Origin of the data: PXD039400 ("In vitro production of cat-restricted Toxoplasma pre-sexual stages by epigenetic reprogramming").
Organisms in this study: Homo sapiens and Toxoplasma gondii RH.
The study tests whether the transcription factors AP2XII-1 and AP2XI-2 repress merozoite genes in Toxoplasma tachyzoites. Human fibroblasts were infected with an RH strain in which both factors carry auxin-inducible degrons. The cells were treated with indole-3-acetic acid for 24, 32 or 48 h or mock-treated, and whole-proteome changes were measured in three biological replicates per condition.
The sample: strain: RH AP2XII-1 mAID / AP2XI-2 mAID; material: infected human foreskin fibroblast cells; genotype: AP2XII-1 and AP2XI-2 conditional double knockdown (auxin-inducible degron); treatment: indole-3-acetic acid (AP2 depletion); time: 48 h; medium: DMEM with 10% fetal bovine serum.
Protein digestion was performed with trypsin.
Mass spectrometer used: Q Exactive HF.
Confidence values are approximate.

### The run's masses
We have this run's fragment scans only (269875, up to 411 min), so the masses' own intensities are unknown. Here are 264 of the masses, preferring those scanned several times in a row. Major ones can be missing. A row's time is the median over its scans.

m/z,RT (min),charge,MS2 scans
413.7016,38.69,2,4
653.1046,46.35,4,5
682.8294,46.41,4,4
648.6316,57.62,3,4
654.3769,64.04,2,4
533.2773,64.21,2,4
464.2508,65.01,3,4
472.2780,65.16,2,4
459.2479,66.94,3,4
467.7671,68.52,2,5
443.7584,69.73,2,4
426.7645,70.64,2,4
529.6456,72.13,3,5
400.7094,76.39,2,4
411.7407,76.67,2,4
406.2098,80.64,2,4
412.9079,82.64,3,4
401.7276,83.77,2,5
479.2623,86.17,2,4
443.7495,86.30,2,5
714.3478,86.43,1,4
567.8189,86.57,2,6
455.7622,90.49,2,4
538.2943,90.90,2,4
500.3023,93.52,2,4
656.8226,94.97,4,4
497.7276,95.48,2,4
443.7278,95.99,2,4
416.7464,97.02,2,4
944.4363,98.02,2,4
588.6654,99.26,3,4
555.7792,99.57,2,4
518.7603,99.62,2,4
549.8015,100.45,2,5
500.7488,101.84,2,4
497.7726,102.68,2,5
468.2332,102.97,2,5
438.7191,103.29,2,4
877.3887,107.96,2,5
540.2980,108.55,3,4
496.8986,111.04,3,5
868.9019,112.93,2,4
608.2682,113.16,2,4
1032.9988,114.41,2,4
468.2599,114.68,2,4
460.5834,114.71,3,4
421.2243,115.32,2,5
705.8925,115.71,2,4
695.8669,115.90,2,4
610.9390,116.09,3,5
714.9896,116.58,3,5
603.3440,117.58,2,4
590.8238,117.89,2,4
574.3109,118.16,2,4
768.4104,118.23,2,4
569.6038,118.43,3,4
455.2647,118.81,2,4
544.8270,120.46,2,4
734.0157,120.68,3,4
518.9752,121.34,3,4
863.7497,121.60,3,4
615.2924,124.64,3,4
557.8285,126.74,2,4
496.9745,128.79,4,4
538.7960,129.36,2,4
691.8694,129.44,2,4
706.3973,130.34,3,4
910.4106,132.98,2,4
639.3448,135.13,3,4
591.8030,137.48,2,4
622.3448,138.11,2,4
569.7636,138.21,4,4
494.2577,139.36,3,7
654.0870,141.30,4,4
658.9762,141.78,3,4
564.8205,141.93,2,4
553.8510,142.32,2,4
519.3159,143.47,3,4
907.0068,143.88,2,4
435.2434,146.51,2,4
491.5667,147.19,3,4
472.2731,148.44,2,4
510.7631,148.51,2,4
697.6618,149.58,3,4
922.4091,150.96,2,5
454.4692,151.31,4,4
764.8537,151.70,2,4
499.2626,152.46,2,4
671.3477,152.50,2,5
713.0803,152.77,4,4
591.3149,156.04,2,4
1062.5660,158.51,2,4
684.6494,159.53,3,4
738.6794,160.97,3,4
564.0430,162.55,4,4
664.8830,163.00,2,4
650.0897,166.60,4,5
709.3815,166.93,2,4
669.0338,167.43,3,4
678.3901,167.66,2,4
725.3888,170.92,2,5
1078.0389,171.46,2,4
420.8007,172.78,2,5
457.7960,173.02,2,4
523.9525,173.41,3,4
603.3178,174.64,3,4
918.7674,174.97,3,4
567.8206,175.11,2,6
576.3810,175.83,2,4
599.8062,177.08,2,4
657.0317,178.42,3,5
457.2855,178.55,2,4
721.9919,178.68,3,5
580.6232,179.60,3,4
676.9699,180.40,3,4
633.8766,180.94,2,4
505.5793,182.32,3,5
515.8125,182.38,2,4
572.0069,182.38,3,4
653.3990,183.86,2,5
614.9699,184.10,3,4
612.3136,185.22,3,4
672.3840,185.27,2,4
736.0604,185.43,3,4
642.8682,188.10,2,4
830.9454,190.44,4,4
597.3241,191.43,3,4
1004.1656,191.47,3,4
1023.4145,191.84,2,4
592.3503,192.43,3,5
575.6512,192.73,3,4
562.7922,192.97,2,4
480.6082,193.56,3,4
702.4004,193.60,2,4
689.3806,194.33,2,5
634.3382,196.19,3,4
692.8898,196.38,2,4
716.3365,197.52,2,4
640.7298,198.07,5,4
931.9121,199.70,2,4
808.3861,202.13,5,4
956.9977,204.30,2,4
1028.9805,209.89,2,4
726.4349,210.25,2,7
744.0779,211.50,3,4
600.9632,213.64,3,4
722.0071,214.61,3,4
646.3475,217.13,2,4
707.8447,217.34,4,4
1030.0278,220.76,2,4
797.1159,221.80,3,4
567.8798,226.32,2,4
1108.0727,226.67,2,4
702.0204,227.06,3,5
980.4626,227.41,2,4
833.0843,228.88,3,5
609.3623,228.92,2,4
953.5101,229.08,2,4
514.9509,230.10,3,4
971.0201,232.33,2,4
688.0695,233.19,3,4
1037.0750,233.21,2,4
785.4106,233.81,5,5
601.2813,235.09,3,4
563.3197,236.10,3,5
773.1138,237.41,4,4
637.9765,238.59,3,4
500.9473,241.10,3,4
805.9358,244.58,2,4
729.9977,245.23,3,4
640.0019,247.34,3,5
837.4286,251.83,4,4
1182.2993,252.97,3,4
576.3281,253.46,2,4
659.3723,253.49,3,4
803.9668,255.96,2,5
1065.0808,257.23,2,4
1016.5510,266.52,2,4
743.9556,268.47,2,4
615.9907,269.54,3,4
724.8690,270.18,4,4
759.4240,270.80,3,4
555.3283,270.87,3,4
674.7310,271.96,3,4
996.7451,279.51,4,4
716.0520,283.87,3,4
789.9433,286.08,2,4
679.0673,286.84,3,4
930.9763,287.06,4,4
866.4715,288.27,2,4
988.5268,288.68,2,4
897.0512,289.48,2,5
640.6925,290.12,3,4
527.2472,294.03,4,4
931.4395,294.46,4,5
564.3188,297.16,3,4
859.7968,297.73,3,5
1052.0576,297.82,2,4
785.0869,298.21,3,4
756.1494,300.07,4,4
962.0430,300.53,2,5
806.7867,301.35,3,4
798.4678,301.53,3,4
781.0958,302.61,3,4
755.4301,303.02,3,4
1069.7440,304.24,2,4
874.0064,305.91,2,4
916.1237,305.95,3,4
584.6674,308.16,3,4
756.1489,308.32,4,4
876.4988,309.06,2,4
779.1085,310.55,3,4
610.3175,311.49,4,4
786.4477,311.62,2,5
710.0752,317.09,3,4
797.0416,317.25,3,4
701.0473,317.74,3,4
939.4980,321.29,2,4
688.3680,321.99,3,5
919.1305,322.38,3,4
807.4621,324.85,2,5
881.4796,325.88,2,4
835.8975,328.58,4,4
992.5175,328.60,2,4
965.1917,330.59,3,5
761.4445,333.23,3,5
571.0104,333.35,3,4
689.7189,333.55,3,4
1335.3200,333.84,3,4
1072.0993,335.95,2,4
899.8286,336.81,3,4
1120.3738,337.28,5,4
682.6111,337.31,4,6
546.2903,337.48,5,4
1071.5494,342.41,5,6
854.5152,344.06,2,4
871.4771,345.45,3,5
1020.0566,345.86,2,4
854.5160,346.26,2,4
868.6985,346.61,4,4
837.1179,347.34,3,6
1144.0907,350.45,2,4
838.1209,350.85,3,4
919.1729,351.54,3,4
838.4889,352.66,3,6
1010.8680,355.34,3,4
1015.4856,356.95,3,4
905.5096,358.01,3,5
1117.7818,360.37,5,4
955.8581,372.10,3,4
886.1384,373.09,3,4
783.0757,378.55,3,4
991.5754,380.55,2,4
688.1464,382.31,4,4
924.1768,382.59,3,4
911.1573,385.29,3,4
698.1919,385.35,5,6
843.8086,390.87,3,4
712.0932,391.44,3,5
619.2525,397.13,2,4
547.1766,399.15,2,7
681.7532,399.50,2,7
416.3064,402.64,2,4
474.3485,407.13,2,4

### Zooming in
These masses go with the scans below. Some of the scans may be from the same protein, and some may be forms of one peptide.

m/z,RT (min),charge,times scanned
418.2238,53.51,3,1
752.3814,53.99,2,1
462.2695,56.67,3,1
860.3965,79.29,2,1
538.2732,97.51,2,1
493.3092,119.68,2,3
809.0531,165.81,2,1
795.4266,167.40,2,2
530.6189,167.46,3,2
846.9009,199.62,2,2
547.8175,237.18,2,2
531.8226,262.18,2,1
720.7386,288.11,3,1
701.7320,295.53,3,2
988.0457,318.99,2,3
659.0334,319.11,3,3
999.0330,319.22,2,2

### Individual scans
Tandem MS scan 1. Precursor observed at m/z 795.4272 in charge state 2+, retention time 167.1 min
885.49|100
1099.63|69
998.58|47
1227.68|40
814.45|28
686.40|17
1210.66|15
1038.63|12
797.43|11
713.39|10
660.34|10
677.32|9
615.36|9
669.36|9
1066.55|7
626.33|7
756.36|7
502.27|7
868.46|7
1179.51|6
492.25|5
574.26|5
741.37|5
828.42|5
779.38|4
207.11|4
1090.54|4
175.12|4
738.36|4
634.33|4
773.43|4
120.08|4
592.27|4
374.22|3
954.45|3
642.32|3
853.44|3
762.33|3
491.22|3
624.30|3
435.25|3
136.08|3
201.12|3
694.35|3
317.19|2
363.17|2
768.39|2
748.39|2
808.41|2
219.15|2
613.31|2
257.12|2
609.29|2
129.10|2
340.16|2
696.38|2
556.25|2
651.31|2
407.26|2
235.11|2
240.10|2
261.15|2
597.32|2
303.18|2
Assignments:
ion	m/z
y1 +R	175.12
y3 +AQ	374.22
y4 +Q	502.27
y5 +L	615.36
y6 +A	686.40
y7 +Q	814.45
y8 +A	885.49
y9 +I	998.58
y10 +T	1099.63
y11 +Q	1227.68
b2 +SF	235.11
b3 +Q	363.17
b4 +Q	491.22
b5 +T	592.27
y6-NH3	669.36
y7-NH3	797.43
y8-NH3	868.46
y11-NH3	1210.66
b5-H2O	574.26
a2	207.11
QQ internal	257.12
imm(F)	120.08
Top hit: SFQQTIAQALQAQR (prob. 99%)
From: Mediator complex subunit MED11 (BN1205_057890, B9PWZ6, Toxoplasma gondii)

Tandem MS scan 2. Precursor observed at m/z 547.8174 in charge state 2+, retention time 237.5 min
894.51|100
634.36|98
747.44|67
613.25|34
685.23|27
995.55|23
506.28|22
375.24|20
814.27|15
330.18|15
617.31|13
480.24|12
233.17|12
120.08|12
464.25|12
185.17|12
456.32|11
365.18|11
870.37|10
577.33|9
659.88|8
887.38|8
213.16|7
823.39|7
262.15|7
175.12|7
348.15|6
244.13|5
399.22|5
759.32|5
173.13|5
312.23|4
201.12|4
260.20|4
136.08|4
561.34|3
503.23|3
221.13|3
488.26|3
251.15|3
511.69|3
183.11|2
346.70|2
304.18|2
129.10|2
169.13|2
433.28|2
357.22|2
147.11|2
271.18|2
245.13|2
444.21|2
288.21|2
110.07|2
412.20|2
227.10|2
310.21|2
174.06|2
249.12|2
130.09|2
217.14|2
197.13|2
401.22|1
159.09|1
Assignments:
ion	m/z
y1 +K	147.11
y2 +W[Dioxidation]	365.18
y3 +V	464.25
y4 +L	577.33
y5 +G	634.36
y6 +L	747.44
y7 +F	894.51
y8 +T	995.55
b2 +VT	201.12
y1-H2O	129.10
y1-NH3	130.09
y2-NH3	348.15
b2-H2O	183.11
b3-H2O	330.18
a2	173.13
LV-CO internal	185.17
LV internal	213.16
TF-CO internal	221.13
TF internal	249.12
imm(F)	120.08
imm(W)	159.09
Top hit: VTFLGLVW[Dioxidation]K (prob. 90%)
From: Putative TDC1 (TGRH88_028140, A0A7J6K7V4, Toxoplasma gondii)

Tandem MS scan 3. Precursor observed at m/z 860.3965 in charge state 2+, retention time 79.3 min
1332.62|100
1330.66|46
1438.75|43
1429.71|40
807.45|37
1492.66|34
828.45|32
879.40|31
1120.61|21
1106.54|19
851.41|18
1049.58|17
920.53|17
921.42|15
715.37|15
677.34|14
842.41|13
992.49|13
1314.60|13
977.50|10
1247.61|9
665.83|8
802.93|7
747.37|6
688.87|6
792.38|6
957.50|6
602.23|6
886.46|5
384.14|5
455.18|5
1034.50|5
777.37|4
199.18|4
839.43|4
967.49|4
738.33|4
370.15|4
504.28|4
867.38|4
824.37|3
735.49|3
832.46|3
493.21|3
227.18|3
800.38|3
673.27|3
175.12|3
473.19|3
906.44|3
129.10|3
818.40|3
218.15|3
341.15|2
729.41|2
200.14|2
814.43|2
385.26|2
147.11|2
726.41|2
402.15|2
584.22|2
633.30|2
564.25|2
Assignments:
ion	m/z
y1 +R	175.12
y4 +TQC[Carbamidomethyl]	564.25
y5 +L	677.34
y6 +D	792.38
y7 +S	879.40
y8 +I	992.49
y9 +N	1106.54
y11 +PE	1332.62
y12 +C[Carbamidomethyl]	1492.66
y11-H2O	1314.60
b3-H2O	370.15
b7-NH3	824.37
a2	200.14
PEN internal	341.15
Top hit: QVC[Carbamidomethyl]PENISDLTQC[Carbamidomethyl]R (prob. 99%)
From: SAG-related sequence SRS38C (TGVEG_267150, V4ZHX8, Toxoplasma gondii)

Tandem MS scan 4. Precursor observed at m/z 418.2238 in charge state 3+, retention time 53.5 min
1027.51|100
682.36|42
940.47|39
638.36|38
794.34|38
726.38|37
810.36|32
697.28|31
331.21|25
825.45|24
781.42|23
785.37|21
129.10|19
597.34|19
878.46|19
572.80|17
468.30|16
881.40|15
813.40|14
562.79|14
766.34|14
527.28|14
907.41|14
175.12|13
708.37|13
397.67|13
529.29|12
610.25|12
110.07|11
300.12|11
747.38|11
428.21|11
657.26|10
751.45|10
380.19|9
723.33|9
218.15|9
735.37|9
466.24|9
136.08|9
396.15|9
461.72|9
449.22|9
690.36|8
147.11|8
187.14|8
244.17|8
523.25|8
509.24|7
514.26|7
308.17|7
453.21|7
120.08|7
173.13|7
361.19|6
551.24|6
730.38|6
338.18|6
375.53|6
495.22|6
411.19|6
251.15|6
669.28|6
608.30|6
Assignments:
ion	m/z
y1 +K	147.11
y2 +A	218.15
y5 +EHI	597.34
y6 +E	726.38
y7 +V	825.45
y8 +D	940.47
y9 +S	1027.51
y9++	514.26
y10++ +P	562.79
y10+++	375.53
b4	428.21
b5 +V	527.28
b7 +EE	785.37
b8++ +H	461.72
y1-H2O	129.10
y6-H2O	708.37
b4-NH3	411.19
b8-NH3++	453.21
PSD internal	300.12
EHI internal	380.19
EEH internal	396.15
VEEH internal	495.22
EEHI internal	509.24
imm(H)	110.07
Top hit: KPSDVEEHIAK (prob. 99%)
From: 40S ribosomal protein S13, putative (BN1205_017665, A0A125YSG6, Toxoplasma gondii)

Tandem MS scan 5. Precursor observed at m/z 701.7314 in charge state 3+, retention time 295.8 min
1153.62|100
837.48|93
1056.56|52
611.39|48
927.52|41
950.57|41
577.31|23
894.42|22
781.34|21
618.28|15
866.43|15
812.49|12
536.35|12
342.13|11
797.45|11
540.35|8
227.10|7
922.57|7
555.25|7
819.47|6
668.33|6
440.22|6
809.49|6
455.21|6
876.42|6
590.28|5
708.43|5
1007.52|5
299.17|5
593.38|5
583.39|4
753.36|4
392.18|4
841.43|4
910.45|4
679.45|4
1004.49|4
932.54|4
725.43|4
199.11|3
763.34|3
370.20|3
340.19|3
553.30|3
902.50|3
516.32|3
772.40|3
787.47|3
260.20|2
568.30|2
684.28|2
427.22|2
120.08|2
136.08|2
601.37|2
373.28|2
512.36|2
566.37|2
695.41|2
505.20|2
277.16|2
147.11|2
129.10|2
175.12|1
Assignments:
ion	m/z
y1 +K	147.11
y2 +I	260.20
y3 +L	373.28
y4 +Y	536.35
y6 +LY	812.49
y7 +D	927.52
y8 +E	1056.56
y9 +P	1153.62
y9++	577.31
b5	540.35
b6 +A	611.39
b8 +PE	837.48
b9 +L	950.57
y1-H2O	129.10
y9-H2O++	568.30
b6-H2O	593.38
b8-H2O	819.47
a5	512.36
a6	583.39
a8	809.49
a9	922.57
PE-CO internal	199.11
PE internal	227.10
LY internal	277.16
PEL internal	340.19
PED internal	342.13
DLY internal	392.18
LYY internal	440.22
LPED internal	455.21
LYYL internal	553.30
DLYY internal	555.25
PEDLY internal	618.28
imm(Y)	136.08
Top hit: KLQGLAPELPEDLYYLIK (prob. 99%)
From: 40S ribosomal protein S13, putative (BN1205_017665, A0A125YSG6, Toxoplasma gondii)

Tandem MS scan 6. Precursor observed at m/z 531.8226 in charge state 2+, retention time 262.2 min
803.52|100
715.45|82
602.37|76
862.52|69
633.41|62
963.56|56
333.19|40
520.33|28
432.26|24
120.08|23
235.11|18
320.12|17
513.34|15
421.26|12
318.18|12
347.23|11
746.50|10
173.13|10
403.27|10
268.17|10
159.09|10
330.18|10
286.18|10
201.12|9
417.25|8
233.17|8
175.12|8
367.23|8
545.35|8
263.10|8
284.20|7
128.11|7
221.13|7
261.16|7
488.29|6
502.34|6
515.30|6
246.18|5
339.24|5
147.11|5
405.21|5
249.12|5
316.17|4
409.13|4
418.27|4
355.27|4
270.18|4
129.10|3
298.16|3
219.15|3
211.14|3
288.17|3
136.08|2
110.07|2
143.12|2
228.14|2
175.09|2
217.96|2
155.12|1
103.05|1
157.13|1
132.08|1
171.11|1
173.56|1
Against scan 2, this peptide measures about 31.99 Da lighter. Recurring here: scan 2's b2 and y1. Shifted by that mass: scan 2's y2 to 333.19, y3 to 432.26, y4 to 545.35, y5 to 602.37, y6 to 715.45.
Assignments:
ion	m/z
y1 +K	147.11
y2 +W	333.19
y3 +V	432.26
y4 +L	545.35
y5 +G	602.37
y6 +L	715.45
y7 +F	862.52
y8 +T	963.56
b2 +VT	201.12
y1-H2O	129.10
y2-NH3	316.17
b3-H2O	330.18
a2	173.13
LG-CO internal	143.12
LG internal	171.11
TF-CO internal	221.13
FL-CO internal	233.17
TF internal	249.12
FL internal	261.16
GLV internal	270.18
FLG internal	318.18
imm(F)	120.08
imm(W)	159.09
Top hit: VTFLGLVWK (prob. 99%)
From: Putative TDC1 (TGRH88_028140, A0A7J6K7V4, Toxoplasma gondii)

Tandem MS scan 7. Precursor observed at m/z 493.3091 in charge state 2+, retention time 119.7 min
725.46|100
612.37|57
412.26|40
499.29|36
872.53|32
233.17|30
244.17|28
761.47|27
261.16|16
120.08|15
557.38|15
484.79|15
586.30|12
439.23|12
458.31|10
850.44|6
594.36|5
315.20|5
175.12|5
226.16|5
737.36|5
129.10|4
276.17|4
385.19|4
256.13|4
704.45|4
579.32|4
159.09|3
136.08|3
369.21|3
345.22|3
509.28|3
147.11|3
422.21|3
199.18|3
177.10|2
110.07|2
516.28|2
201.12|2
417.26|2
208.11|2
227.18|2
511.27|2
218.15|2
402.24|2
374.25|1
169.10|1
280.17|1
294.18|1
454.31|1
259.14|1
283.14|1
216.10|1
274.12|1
Assignments:
ion	m/z
y1 +K	147.11
y2 +P	244.17
y3 +A	315.20
y4 +P	412.26
y5 +S	499.29
y6 +L	612.37
y7 +I	725.46
y8 +F	872.53
b2 +LF	261.16
b3 +I	374.25
y1-H2O	129.10
y2-H2O	226.16
y6-H2O	594.36
a2	233.17
PA internal	169.10
IL-CO internal	199.18
LS internal	201.12
IL internal	227.18
SPA internal	256.13
LSPA internal	369.21
imm(F)	120.08
Top hit: LFILSPAPK (prob. 99%)
From: Mediator complex subunit MED11 (BN1205_057890, B9PWZ6, Toxoplasma gondii)

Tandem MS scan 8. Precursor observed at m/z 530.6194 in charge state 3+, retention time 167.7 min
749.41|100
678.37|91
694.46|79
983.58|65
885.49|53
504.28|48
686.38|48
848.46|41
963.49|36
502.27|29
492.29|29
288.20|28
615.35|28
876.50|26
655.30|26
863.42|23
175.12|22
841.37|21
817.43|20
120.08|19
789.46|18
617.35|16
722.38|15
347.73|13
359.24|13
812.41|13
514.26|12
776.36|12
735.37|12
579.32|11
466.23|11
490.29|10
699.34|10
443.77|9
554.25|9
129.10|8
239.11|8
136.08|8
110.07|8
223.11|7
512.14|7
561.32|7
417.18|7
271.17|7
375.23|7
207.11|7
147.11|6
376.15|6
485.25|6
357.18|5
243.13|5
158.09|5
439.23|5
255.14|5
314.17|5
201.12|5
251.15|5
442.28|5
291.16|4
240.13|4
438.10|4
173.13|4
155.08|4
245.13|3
Same neutral mass as scan 1, in a different charge state. Shared peaks include scan 1's y1, y4, y5, y6 and y8.
Assignments:
ion	m/z
y1 +R	175.12
y4 +QAQ	502.27
y5 +L	615.35
y6 +A	686.38
y8 +AQ	885.49
y12++	678.37
y1-NH3	158.09
y3-NH3	357.18
y4-NH3	485.25
a2	207.11
imm(F)	120.08
Top hit: SFQQTIAQALQAQR (prob. 90%)
From: Mediator complex subunit MED11 (BN1205_057890, B9PWZ6, Toxoplasma gondii)

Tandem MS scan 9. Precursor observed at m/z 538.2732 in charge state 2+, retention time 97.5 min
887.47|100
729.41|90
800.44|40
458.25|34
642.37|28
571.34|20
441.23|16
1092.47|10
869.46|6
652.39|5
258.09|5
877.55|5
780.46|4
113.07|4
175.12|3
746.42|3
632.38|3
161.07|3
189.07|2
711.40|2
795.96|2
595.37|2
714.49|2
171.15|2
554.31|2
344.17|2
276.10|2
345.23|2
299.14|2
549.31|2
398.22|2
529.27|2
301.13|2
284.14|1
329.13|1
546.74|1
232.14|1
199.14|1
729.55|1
Assignments:
ion	m/z
y1 +R	175.12
y3 +PW	458.25
y4 +L	571.34
y5 +A	642.37
y6 +S	729.41
y7 +A	800.44
y8 +S	887.47
b2 +GM	189.07
b3 +S	276.10
y2-NH3	344.17
y3-NH3	441.23
y4-NH3	554.31
y6-H2O	711.40
b3-H2O	258.09
b4-H2O	329.13
a2	161.07
PW internal	284.14
Top hit: GMSASALPWR (prob. 99%)
From: 40S ribosomal protein S13, putative (BN1205_017665, A0A125YSG6, Toxoplasma gondii)

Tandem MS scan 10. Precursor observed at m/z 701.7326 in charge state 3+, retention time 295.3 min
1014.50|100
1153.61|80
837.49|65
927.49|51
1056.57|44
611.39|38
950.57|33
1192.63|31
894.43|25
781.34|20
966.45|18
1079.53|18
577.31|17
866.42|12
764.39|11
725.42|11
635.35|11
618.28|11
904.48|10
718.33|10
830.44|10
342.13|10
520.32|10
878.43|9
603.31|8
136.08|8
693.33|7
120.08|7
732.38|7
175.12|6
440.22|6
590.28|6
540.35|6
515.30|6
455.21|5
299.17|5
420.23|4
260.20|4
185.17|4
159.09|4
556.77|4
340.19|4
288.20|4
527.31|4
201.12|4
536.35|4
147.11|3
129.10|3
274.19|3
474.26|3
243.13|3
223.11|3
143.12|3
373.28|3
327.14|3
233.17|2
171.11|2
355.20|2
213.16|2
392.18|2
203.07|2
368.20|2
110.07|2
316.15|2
Same precursor as scan 5. Recurring here: scan 5's b9, y1, y2, y3, y4, y8, y9 and y9++.
Assignments:
ion	m/z
y1 +K	147.11
y2 +I	260.20
y3 +L	373.28
y4 +Y	536.35
y8	1056.57
y9 +P	1153.61
y9++	577.31
b5	540.35
b6 +A	611.39
b8 +PE	837.49
b9 +L	950.57
y1-H2O	129.10
y14-NH3++	830.44
LQG internal	299.17
PEL internal	340.19
PED internal	342.13
DLY internal	392.18
LYY internal	440.22
LPED internal	455.21
PEDLY internal	618.28
PEDLYY internal	781.34
imm(Y)	136.08
Top hit: KLQGLAPELPEDLYYLIK (prob. 99%)
From: 40S ribosomal protein S13, putative (BN1205_017665, A0A125YSG6, Toxoplasma gondii)

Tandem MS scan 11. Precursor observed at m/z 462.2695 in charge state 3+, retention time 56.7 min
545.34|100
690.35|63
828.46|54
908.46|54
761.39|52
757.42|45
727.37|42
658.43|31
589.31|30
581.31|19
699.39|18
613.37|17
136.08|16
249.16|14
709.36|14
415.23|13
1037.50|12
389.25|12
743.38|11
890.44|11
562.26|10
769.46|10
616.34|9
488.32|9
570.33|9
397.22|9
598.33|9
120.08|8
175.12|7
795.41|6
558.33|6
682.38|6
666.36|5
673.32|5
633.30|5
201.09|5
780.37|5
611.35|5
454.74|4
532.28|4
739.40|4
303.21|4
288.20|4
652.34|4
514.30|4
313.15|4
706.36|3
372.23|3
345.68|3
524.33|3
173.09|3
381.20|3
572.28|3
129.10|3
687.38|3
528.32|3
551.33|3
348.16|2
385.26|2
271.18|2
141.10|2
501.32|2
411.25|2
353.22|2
Assignments:
ion	m/z
y1 +R	175.12
y2 +L	288.20
y3 +T	389.25
y4 +V	488.32
y5 +G	545.34
y6 +I	658.43
b4	415.23
b7 +PSQ	727.37
y2-NH3	271.18
y3-NH3	372.23
y7-NH3	769.46
b4-H2O	397.22
b6-H2O	581.31
b7-H2O	709.36
PSQ internal	313.15
Top hit: KGQTPSQIGVTLR (prob. 99%)
From: 40S ribosomal protein S13, putative (BN1205_017665, A0A125YSG6, Toxoplasma gondii)
Probably co-isolated: YLAEFATGNDRK (3+, m/z 462.23): y2 303.21, y4 532.28, y5 589.31, y6 690.35, y7 761.39, y8 908.46, y9 1037.50

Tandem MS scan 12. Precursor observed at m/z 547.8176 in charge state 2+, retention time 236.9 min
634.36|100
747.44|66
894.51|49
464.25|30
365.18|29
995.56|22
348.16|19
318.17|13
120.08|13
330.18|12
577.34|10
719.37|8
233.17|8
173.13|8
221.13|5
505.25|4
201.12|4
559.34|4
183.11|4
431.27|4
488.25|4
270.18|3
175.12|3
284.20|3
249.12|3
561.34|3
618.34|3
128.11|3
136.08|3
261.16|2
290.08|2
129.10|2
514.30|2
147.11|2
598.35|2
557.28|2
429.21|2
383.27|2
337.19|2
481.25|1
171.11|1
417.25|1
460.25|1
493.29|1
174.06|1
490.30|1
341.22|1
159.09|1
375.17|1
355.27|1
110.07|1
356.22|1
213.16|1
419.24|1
Same precursor as scan 2. The peaks in common include scan 2's y1, y2, y3, y4, y5, y6, y7 and y8.
Assignments:
ion	m/z
y1 +K	147.11
y2 +W[Dioxidation]	365.18
y3 +V	464.25
y4 +L	577.34
y5 +G	634.36
y6 +L	747.44
y7 +F	894.51
y8 +T	995.56
b2 +VT	201.12
y1-H2O	129.10
y2-NH3	348.16
b2-H2O	183.11
b3-H2O	330.18
a2	173.13
LG internal	171.11
LV internal	213.16
TF-CO internal	221.13
FL-CO internal	233.17
TF internal	249.12
FL internal	261.16
GLV internal	270.18
LGL internal	284.20
LGLV internal	383.27
FLGL internal	431.27
GLVW[Dioxidation] internal	488.25
imm(F)	120.08
imm(W)	159.09
Top hit: VTFLGLVW[Dioxidation]K (prob. 90%)
From: Putative TDC1 (TGRH88_028140, A0A7J6K7V4, Toxoplasma gondii)

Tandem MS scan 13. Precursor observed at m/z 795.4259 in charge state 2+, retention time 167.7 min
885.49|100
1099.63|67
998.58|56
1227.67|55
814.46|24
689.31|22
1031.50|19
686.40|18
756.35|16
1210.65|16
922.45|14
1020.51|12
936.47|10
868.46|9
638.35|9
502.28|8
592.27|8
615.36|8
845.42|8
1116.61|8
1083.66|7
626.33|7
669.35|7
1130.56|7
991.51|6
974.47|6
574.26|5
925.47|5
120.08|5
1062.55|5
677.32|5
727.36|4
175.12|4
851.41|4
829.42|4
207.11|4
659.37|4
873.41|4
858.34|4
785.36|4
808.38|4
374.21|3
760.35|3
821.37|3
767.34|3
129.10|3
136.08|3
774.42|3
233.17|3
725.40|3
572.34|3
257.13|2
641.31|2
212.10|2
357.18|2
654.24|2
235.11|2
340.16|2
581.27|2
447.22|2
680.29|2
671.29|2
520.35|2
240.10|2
The same neutral mass as scan 8, at another charge and at about the same time. Shared peaks include that scan's y1, y4, y5 and y8.
Assignments:
ion	m/z
y1 +R	175.12
y3 +AQ	374.21
y4 +Q	502.28
y5 +L	615.36
y6 +A	686.40
y7 +Q	814.46
y8 +A	885.49
y9 +I	998.58
y10 +T	1099.63
y11 +Q	1227.67
b2 +SF	235.11
b5 +QQT	592.27
y8-NH3	868.46
y11-NH3	1210.65
b5-H2O	574.26
a2	207.11
QQ internal	257.13
imm(F)	120.08
Top hit: SFQQTIAQALQAQR (prob. 99%)
From: Mediator complex subunit MED11 (BN1205_057890, B9PWZ6, Toxoplasma gondii)

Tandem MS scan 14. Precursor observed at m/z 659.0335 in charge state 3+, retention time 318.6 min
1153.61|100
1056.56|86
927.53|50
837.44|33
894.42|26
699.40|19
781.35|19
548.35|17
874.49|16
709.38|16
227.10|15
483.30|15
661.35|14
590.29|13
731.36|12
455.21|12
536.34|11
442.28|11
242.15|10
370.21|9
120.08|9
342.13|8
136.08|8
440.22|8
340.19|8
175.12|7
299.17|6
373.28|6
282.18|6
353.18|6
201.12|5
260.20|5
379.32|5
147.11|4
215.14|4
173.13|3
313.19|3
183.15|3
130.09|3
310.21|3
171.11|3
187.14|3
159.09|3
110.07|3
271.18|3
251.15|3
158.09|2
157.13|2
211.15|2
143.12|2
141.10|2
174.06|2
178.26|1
Compared with scan 5, this peptide measures about 128.09 Da lighter. The peaks in common include scan 5's y1, y2, y3, y4, y7, y8 and y9. Moved by the same mass: scan 5's b6 to 483.30 (b5 here), b8 to 709.38 (b7 here).
Assignments:
ion	m/z
y1 +K	147.11
y2 +I	260.20
y3 +L	373.28
y3++	187.14
y4 +Y	536.34
y5 +Y	699.40
y7 +DL	927.53
y8 +E	1056.56
y9 +P	1153.61
b2 +LQ	242.15
b3 +G	299.17
b5 +LA	483.30
b7 +PE	709.38
y1-NH3	130.09
a3	271.18
GL-CO internal	143.12
GL internal	171.11
LP-CO internal	183.15
LP internal	211.15
PE internal	227.10
LAP internal	282.18
PEL internal	340.19
PED internal	342.13
QGLA internal	370.21
LYY internal	440.22
LPED internal	455.21
imm(Y)	136.08
Top hit: LQGLAPELPEDLYYLIK (prob. 98%)
From: 40S ribosomal protein S13, putative (BN1205_017665, A0A125YSG6, Toxoplasma gondii)

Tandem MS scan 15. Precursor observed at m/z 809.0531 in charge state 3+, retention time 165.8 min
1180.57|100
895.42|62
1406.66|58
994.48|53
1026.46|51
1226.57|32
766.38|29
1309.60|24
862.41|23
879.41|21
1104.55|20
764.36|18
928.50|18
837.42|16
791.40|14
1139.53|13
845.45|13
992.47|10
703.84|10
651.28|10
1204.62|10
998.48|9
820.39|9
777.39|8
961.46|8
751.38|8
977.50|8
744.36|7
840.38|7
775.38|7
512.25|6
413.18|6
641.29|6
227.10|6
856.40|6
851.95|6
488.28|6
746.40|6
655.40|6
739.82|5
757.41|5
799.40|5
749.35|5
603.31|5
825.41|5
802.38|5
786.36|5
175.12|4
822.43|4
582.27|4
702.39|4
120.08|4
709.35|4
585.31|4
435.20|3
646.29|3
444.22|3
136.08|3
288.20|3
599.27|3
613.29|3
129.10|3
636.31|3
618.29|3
Assignments: none made
Top hit: unidentified
Seems to contain ions of: IVPEWVEYDAEIR (2+, m/z 809.91): y1 175.12, y2 288.20, y4 488.28, y6 766.38, y7 895.42, y8 994.48, y9 1180.57, y10 1309.60, y11 1406.66

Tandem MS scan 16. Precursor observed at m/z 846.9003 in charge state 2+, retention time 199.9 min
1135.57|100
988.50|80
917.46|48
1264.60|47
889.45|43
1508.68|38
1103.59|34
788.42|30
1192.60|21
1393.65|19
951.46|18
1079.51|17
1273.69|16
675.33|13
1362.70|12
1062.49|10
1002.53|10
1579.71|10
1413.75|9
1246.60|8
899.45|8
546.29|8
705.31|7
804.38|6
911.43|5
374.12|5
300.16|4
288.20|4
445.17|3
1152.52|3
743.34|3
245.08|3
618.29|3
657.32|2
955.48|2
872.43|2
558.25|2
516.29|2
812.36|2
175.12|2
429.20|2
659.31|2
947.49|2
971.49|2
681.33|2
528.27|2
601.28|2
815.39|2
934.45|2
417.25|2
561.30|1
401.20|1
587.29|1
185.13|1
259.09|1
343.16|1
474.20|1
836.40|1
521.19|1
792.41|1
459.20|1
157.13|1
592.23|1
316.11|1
Assignments:
ion	m/z
y1 +R	175.12
y2 +I	288.20
y3 +E	417.25
y4 +E	546.29
y5 +E	675.33
y6 +L	788.42
y7 +E	917.46
y8 +A	988.50
y9 +F	1135.57
y10 +E	1264.60
y11 +E	1393.65
y12 +D	1508.68
y13 +A	1579.71
b2 +LA	185.13
b3 +D	300.16
b4 +E	429.20
b5 +E	558.25
b6 +F	705.31
y5-H2O	657.32
y7-H2O	899.45
y10-H2O	1246.60
a2	157.13
DE internal	245.08
EE internal	259.09
ADE internal	316.11
DEE internal	374.12
DEEF internal	521.19
Top hit: LADEEFAELEEEIR (prob. 99%)
From: Putative TDC1 (TGRH88_028140, A0A7J6K7V4, Toxoplasma gondii)
Probably co-isolated: SSGVGLLQFVSGEDAAR (2+, m/z 846.94): y8 804.38, y9 951.46, y10 1079.51, y11 1192.60, y13 1362.70

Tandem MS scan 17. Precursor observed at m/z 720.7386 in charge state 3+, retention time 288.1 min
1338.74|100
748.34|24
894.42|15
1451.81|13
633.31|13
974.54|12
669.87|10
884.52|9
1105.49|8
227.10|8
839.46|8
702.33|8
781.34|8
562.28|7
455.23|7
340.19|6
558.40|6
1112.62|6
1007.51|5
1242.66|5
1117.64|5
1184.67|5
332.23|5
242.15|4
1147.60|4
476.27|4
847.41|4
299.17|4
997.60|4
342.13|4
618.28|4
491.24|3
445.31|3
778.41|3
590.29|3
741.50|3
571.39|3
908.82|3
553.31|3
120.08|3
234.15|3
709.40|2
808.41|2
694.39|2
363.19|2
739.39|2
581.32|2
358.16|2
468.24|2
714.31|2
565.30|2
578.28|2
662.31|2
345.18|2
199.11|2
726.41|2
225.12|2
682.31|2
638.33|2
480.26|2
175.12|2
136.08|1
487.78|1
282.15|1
Against scan 14, this peptide measures about 185.12 Da heavier. Recurring here: scan 14's b2, b3 and b7. Shifted by that mass: that scan's y1 to 332.23 (y2 here), y2 to 445.31 (y3 here), y3 to 558.40 (y4 here), y5 to 884.52 (y6 here), y7 to 1112.62 (y8 here).
Assignments:
ion	m/z
y2 +K[Carbamidomethyl]K	332.23
y3 +I	445.31
y4 +L	558.40
y6 +YY	884.52
y7 +L	997.60
y8 +D	1112.62
y10 +PE	1338.74
y10++	669.87
y11 +L	1451.81
y11++	726.41
y13++ +PE	839.46
b2 +LQ	242.15
b3 +G	299.17
b7	709.40
b2-NH3	225.12
b3-NH3	282.15
PE-CO internal	199.11
PE internal	227.10
PEL internal	340.19
PED internal	342.13
EDL internal	358.16
PEDLY internal	618.28
PEDLYY internal	781.34
imm(Y)	136.08
Top hit: LQGLAPELPEDLYYLIK[Carbamidomethyl]K (prob. 65%); LQGLAPELPEDLYYLIKK[Carbamidomethyl] (prob. 5%)
Too few site-determining ions to place the modification firmly.
From: 40S ribosomal protein S13, putative (BN1205_017665, A0A125YSG6, Toxoplasma gondii), if the peptide is right

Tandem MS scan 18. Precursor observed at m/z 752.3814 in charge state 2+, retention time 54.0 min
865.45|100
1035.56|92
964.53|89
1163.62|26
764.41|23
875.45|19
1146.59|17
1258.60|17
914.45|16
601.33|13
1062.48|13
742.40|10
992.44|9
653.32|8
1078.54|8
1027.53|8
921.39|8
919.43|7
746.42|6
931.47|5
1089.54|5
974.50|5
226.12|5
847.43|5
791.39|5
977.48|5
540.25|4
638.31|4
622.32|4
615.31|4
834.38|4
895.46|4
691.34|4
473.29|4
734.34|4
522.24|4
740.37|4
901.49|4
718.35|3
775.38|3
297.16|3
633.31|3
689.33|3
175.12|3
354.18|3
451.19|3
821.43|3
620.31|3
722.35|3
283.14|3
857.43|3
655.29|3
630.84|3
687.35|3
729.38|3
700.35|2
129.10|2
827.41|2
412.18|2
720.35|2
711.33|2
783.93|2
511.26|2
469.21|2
Assignments:
ion	m/z
y1 +R	175.12
y4 +QVA	473.29
y6 +YQ	764.41
y7 +T	865.45
y8 +V	964.53
y9 +A	1035.56
y10 +Q	1163.62
y11++ +P	630.84
b5	469.21
b6 +A	540.25
b12	1258.60
y10-NH3	1146.59
y11-NH3++	622.32
b5-H2O	451.19
b6-H2O	522.24
b8-H2O	722.35
PQ internal	226.12
GPQ internal	283.14
PQA internal	297.16
AGPQ internal	354.18
Top hit: DAGPQAVTYQQVAR (prob. 99%)
From: Mediator complex subunit MED11 (BN1205_057890, B9PWZ6, Toxoplasma gondii)

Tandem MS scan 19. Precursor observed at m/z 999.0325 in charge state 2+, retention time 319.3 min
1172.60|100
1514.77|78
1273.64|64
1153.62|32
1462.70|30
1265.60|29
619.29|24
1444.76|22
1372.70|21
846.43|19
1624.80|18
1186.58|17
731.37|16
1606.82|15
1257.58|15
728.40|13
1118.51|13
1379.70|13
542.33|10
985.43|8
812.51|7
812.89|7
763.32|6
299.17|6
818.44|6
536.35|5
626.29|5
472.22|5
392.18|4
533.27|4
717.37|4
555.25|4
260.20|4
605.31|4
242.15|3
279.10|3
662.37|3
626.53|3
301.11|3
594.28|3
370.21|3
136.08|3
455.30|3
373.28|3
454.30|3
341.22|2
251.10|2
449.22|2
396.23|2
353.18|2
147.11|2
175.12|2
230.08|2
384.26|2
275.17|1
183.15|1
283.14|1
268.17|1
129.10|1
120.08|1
Relative to scan 14, this peptide measures about 21.97 Da heavier. The peaks in common include scan 14's b2, b3, y1, y2, y3, y4 and y9. Shifted by that mass: scan 14's b7 to 731.37.
Assignments:
ion	m/z
y1 +K	147.11
y2 +I	260.20
y3 +L	373.28
y4 +Y	536.35
y9	1153.62
y12 +PE[Cation:Na]L	1514.77
b2 +LQ	242.15
b3 +G	299.17
b7	731.37
b14	1624.80
y1-H2O	129.10
QGLA internal	370.21
DLY internal	392.18
DLYY internal	555.25
imm(Y)	136.08
Top hit: LQGLAPELPEDLYYLIK with a sodium ion in place of a proton (+21.982 Da); the site is not settled (prob. 90%)
From: 40S ribosomal protein S13, putative (BN1205_017665, A0A125YSG6, Toxoplasma gondii)

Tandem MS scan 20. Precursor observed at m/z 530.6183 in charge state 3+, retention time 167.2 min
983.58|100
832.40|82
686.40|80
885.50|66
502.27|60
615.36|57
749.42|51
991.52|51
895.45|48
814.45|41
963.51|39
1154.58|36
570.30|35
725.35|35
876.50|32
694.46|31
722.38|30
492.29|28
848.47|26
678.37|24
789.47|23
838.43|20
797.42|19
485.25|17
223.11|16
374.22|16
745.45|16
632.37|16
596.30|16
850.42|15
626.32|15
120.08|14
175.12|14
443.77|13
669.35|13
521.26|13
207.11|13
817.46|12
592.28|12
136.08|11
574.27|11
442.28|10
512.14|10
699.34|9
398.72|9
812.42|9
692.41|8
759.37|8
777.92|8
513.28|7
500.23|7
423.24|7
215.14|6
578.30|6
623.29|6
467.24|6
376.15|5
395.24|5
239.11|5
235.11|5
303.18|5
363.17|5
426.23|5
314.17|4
Same precursor as scan 8. Shared peaks include that scan's y1, y4, y5, y6 and y12++.
Assignments:
ion	m/z
y1 +R	175.12
y2 +Q	303.18
y3 +A	374.22
y4 +Q	502.27
y5 +L	615.36
y6 +A	686.40
y12++	678.37
b2 +SF	235.11
b3 +Q	363.17
y4-NH3	485.25
y7-NH3	797.42
b5-H2O	574.27
b7-NH3	759.37
a2	207.11
imm(F)	120.08
Top hit: SFQQTIAQALQAQR (prob. 99%)
From: Mediator complex subunit MED11 (BN1205_057890, B9PWZ6, Toxoplasma gondii)

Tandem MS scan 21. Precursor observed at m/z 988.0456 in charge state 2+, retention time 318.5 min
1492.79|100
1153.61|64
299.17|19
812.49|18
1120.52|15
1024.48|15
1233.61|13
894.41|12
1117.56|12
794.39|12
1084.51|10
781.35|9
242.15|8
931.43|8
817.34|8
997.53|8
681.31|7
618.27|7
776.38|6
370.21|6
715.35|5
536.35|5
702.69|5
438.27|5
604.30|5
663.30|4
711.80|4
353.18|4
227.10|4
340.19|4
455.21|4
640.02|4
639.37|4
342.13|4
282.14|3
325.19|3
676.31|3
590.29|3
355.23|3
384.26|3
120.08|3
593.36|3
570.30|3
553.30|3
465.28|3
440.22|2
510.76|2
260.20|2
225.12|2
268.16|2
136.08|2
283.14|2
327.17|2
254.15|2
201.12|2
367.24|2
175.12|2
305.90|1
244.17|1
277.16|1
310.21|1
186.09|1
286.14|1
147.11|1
Same neutral mass as scan 14, at another charge and at about the same time. The peaks in common include scan 14's b2, b3, y1, y2, y4 and y9.
Assignments:
ion	m/z
y1 +K	147.11
y2 +I	260.20
y4 +YL	536.35
y6 +LY	812.49
y9 +PED	1153.61
y12 +PEL	1492.79
b2 +LQ	242.15
b3 +G	299.17
b2-NH3	225.12
b3-NH3	282.14
b5-H2O	465.28
QG internal	186.09
PE internal	227.10
PEL internal	340.19
PED internal	342.13
QGLA internal	370.21
LYY internal	440.22
LPED internal	455.21
LYYL internal	553.30
PEDLY internal	618.27
PELPED internal	681.31
PEDLYY internal	781.35
imm(Y)	136.08
Top hit: LQGLAPELPEDLYYLIK (prob. 95%)
From: 40S ribosomal protein S13, putative (BN1205_017665, A0A125YSG6, Toxoplasma gondii)

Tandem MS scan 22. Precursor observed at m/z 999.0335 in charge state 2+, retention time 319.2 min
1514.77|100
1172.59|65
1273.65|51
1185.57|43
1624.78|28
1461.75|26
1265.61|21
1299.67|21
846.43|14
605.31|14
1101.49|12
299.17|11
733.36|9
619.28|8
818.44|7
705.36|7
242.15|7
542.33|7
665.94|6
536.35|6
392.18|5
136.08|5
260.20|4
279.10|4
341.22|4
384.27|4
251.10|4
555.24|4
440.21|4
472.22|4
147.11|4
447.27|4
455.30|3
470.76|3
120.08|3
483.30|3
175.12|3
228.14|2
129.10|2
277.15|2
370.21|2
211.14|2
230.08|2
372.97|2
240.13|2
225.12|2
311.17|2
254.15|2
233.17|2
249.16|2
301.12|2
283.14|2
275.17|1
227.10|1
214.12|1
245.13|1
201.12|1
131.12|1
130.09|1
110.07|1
The same precursor as scan 19 and at about the same time. The peaks in common include that scan's b2, b3, b14, y1, y2, y4 and y12.
Assignments:
ion	m/z
y1 +K	147.11
y2 +I	260.20
y4 +YL	536.35
y12	1514.77
b2 +LQ	242.15
b3 +G	299.17
b5 +LA	483.30
b11	1185.57
b13 +LY	1461.75
b14 +Y	1624.78
y1-H2O	129.10
y1-NH3	130.09
b2-NH3	225.12
a5	455.30
LP internal	211.14
PE internal	227.10
LY-CO internal	249.16
LY internal	277.15
QGLA internal	370.21
DLY internal	392.18
imm(Y)	136.08
Top hit: LQGLAPELPEDLYYLIK + a sodium ion in place of a proton (+21.982 Da) (site open) (prob. 90%)
From: 40S ribosomal protein S13, putative (BN1205_017665, A0A125YSG6, Toxoplasma gondii)

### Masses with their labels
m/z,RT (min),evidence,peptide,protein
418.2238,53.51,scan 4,KPSDVEEHIAK,"40S ribosomal protein S13, putative (A0A125YSG6)"
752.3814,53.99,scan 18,DAGPQAVTYQQVAR,Mediator complex subunit MED11 (B9PWZ6)
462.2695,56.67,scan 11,KGQTPSQIGVTLR,"40S ribosomal protein S13, putative (A0A125YSG6)"
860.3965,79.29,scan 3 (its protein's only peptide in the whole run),QVC[Carbamidomethyl]PENISDLTQC[Carbamidomethyl]R,SAG-related sequence SRS38C (V4ZHX8) (rests on one peptide)
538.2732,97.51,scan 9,GMSASALPWR,"40S ribosomal protein S13, putative (A0A125YSG6)"
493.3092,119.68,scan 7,LFILSPAPK,Mediator complex subunit MED11 (B9PWZ6)
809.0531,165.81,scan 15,not assigned,-
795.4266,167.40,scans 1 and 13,SFQQTIAQALQAQR,Mediator complex subunit MED11 (B9PWZ6)
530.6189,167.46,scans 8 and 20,SFQQTIAQALQAQR,Mediator complex subunit MED11 (B9PWZ6)
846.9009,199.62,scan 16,LADEEFAELEEEIR,Putative TDC1 (A0A7J6K7V4)
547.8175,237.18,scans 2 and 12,VTFLGLVW[Dioxidation]K,Putative TDC1 (A0A7J6K7V4)
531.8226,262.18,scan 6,VTFLGLVWK,Putative TDC1 (A0A7J6K7V4)
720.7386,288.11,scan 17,LQGLAPELPEDLYYLIK[Carbamidomethyl]K (uncertain),"40S ribosomal protein S13, putative (A0A125YSG6), if the peptide is right"
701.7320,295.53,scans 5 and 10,KLQGLAPELPEDLYYLIK,"40S ribosomal protein S13, putative (A0A125YSG6)"
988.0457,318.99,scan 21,LQGLAPELPEDLYYLIK,"40S ribosomal protein S13, putative (A0A125YSG6)"
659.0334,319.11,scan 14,LQGLAPELPEDLYYLIK,"40S ribosomal protein S13, putative (A0A125YSG6)"
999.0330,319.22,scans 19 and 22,"LQGLAPELPEDLYYLIK, carrying a sodium ion in place of a proton (+21.982 Da) at an undetermined site","40S ribosomal protein S13, putative (A0A125YSG6)"

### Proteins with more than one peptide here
- Scans 1, 7, 8, 13, 18 and 20: 3 peptides of Mediator complex subunit MED11 (BN1205_057890, B9PWZ6, Toxoplasma gondii). These scans cover residues 64-86 and 129-142 of its 153 residues.
- Scans 2, 6, 12 and 16: 2 peptides of Putative TDC1 (TGRH88_028140, A0A7J6K7V4, Toxoplasma gondii). These scans cover residues 327-335 and 366-379 of its 584 residues.
- Scans 4, 5, 9, 10, 11, 14, 19, 21 and 22: 5 peptides of 40S ribosomal protein S13, putative (BN1205_017665, A0A125YSG6, Toxoplasma gondii). These scans cover residues 10-19, 29-39, 43-55 and 76-93 of its 151 residues. Scan 17 may belong here too.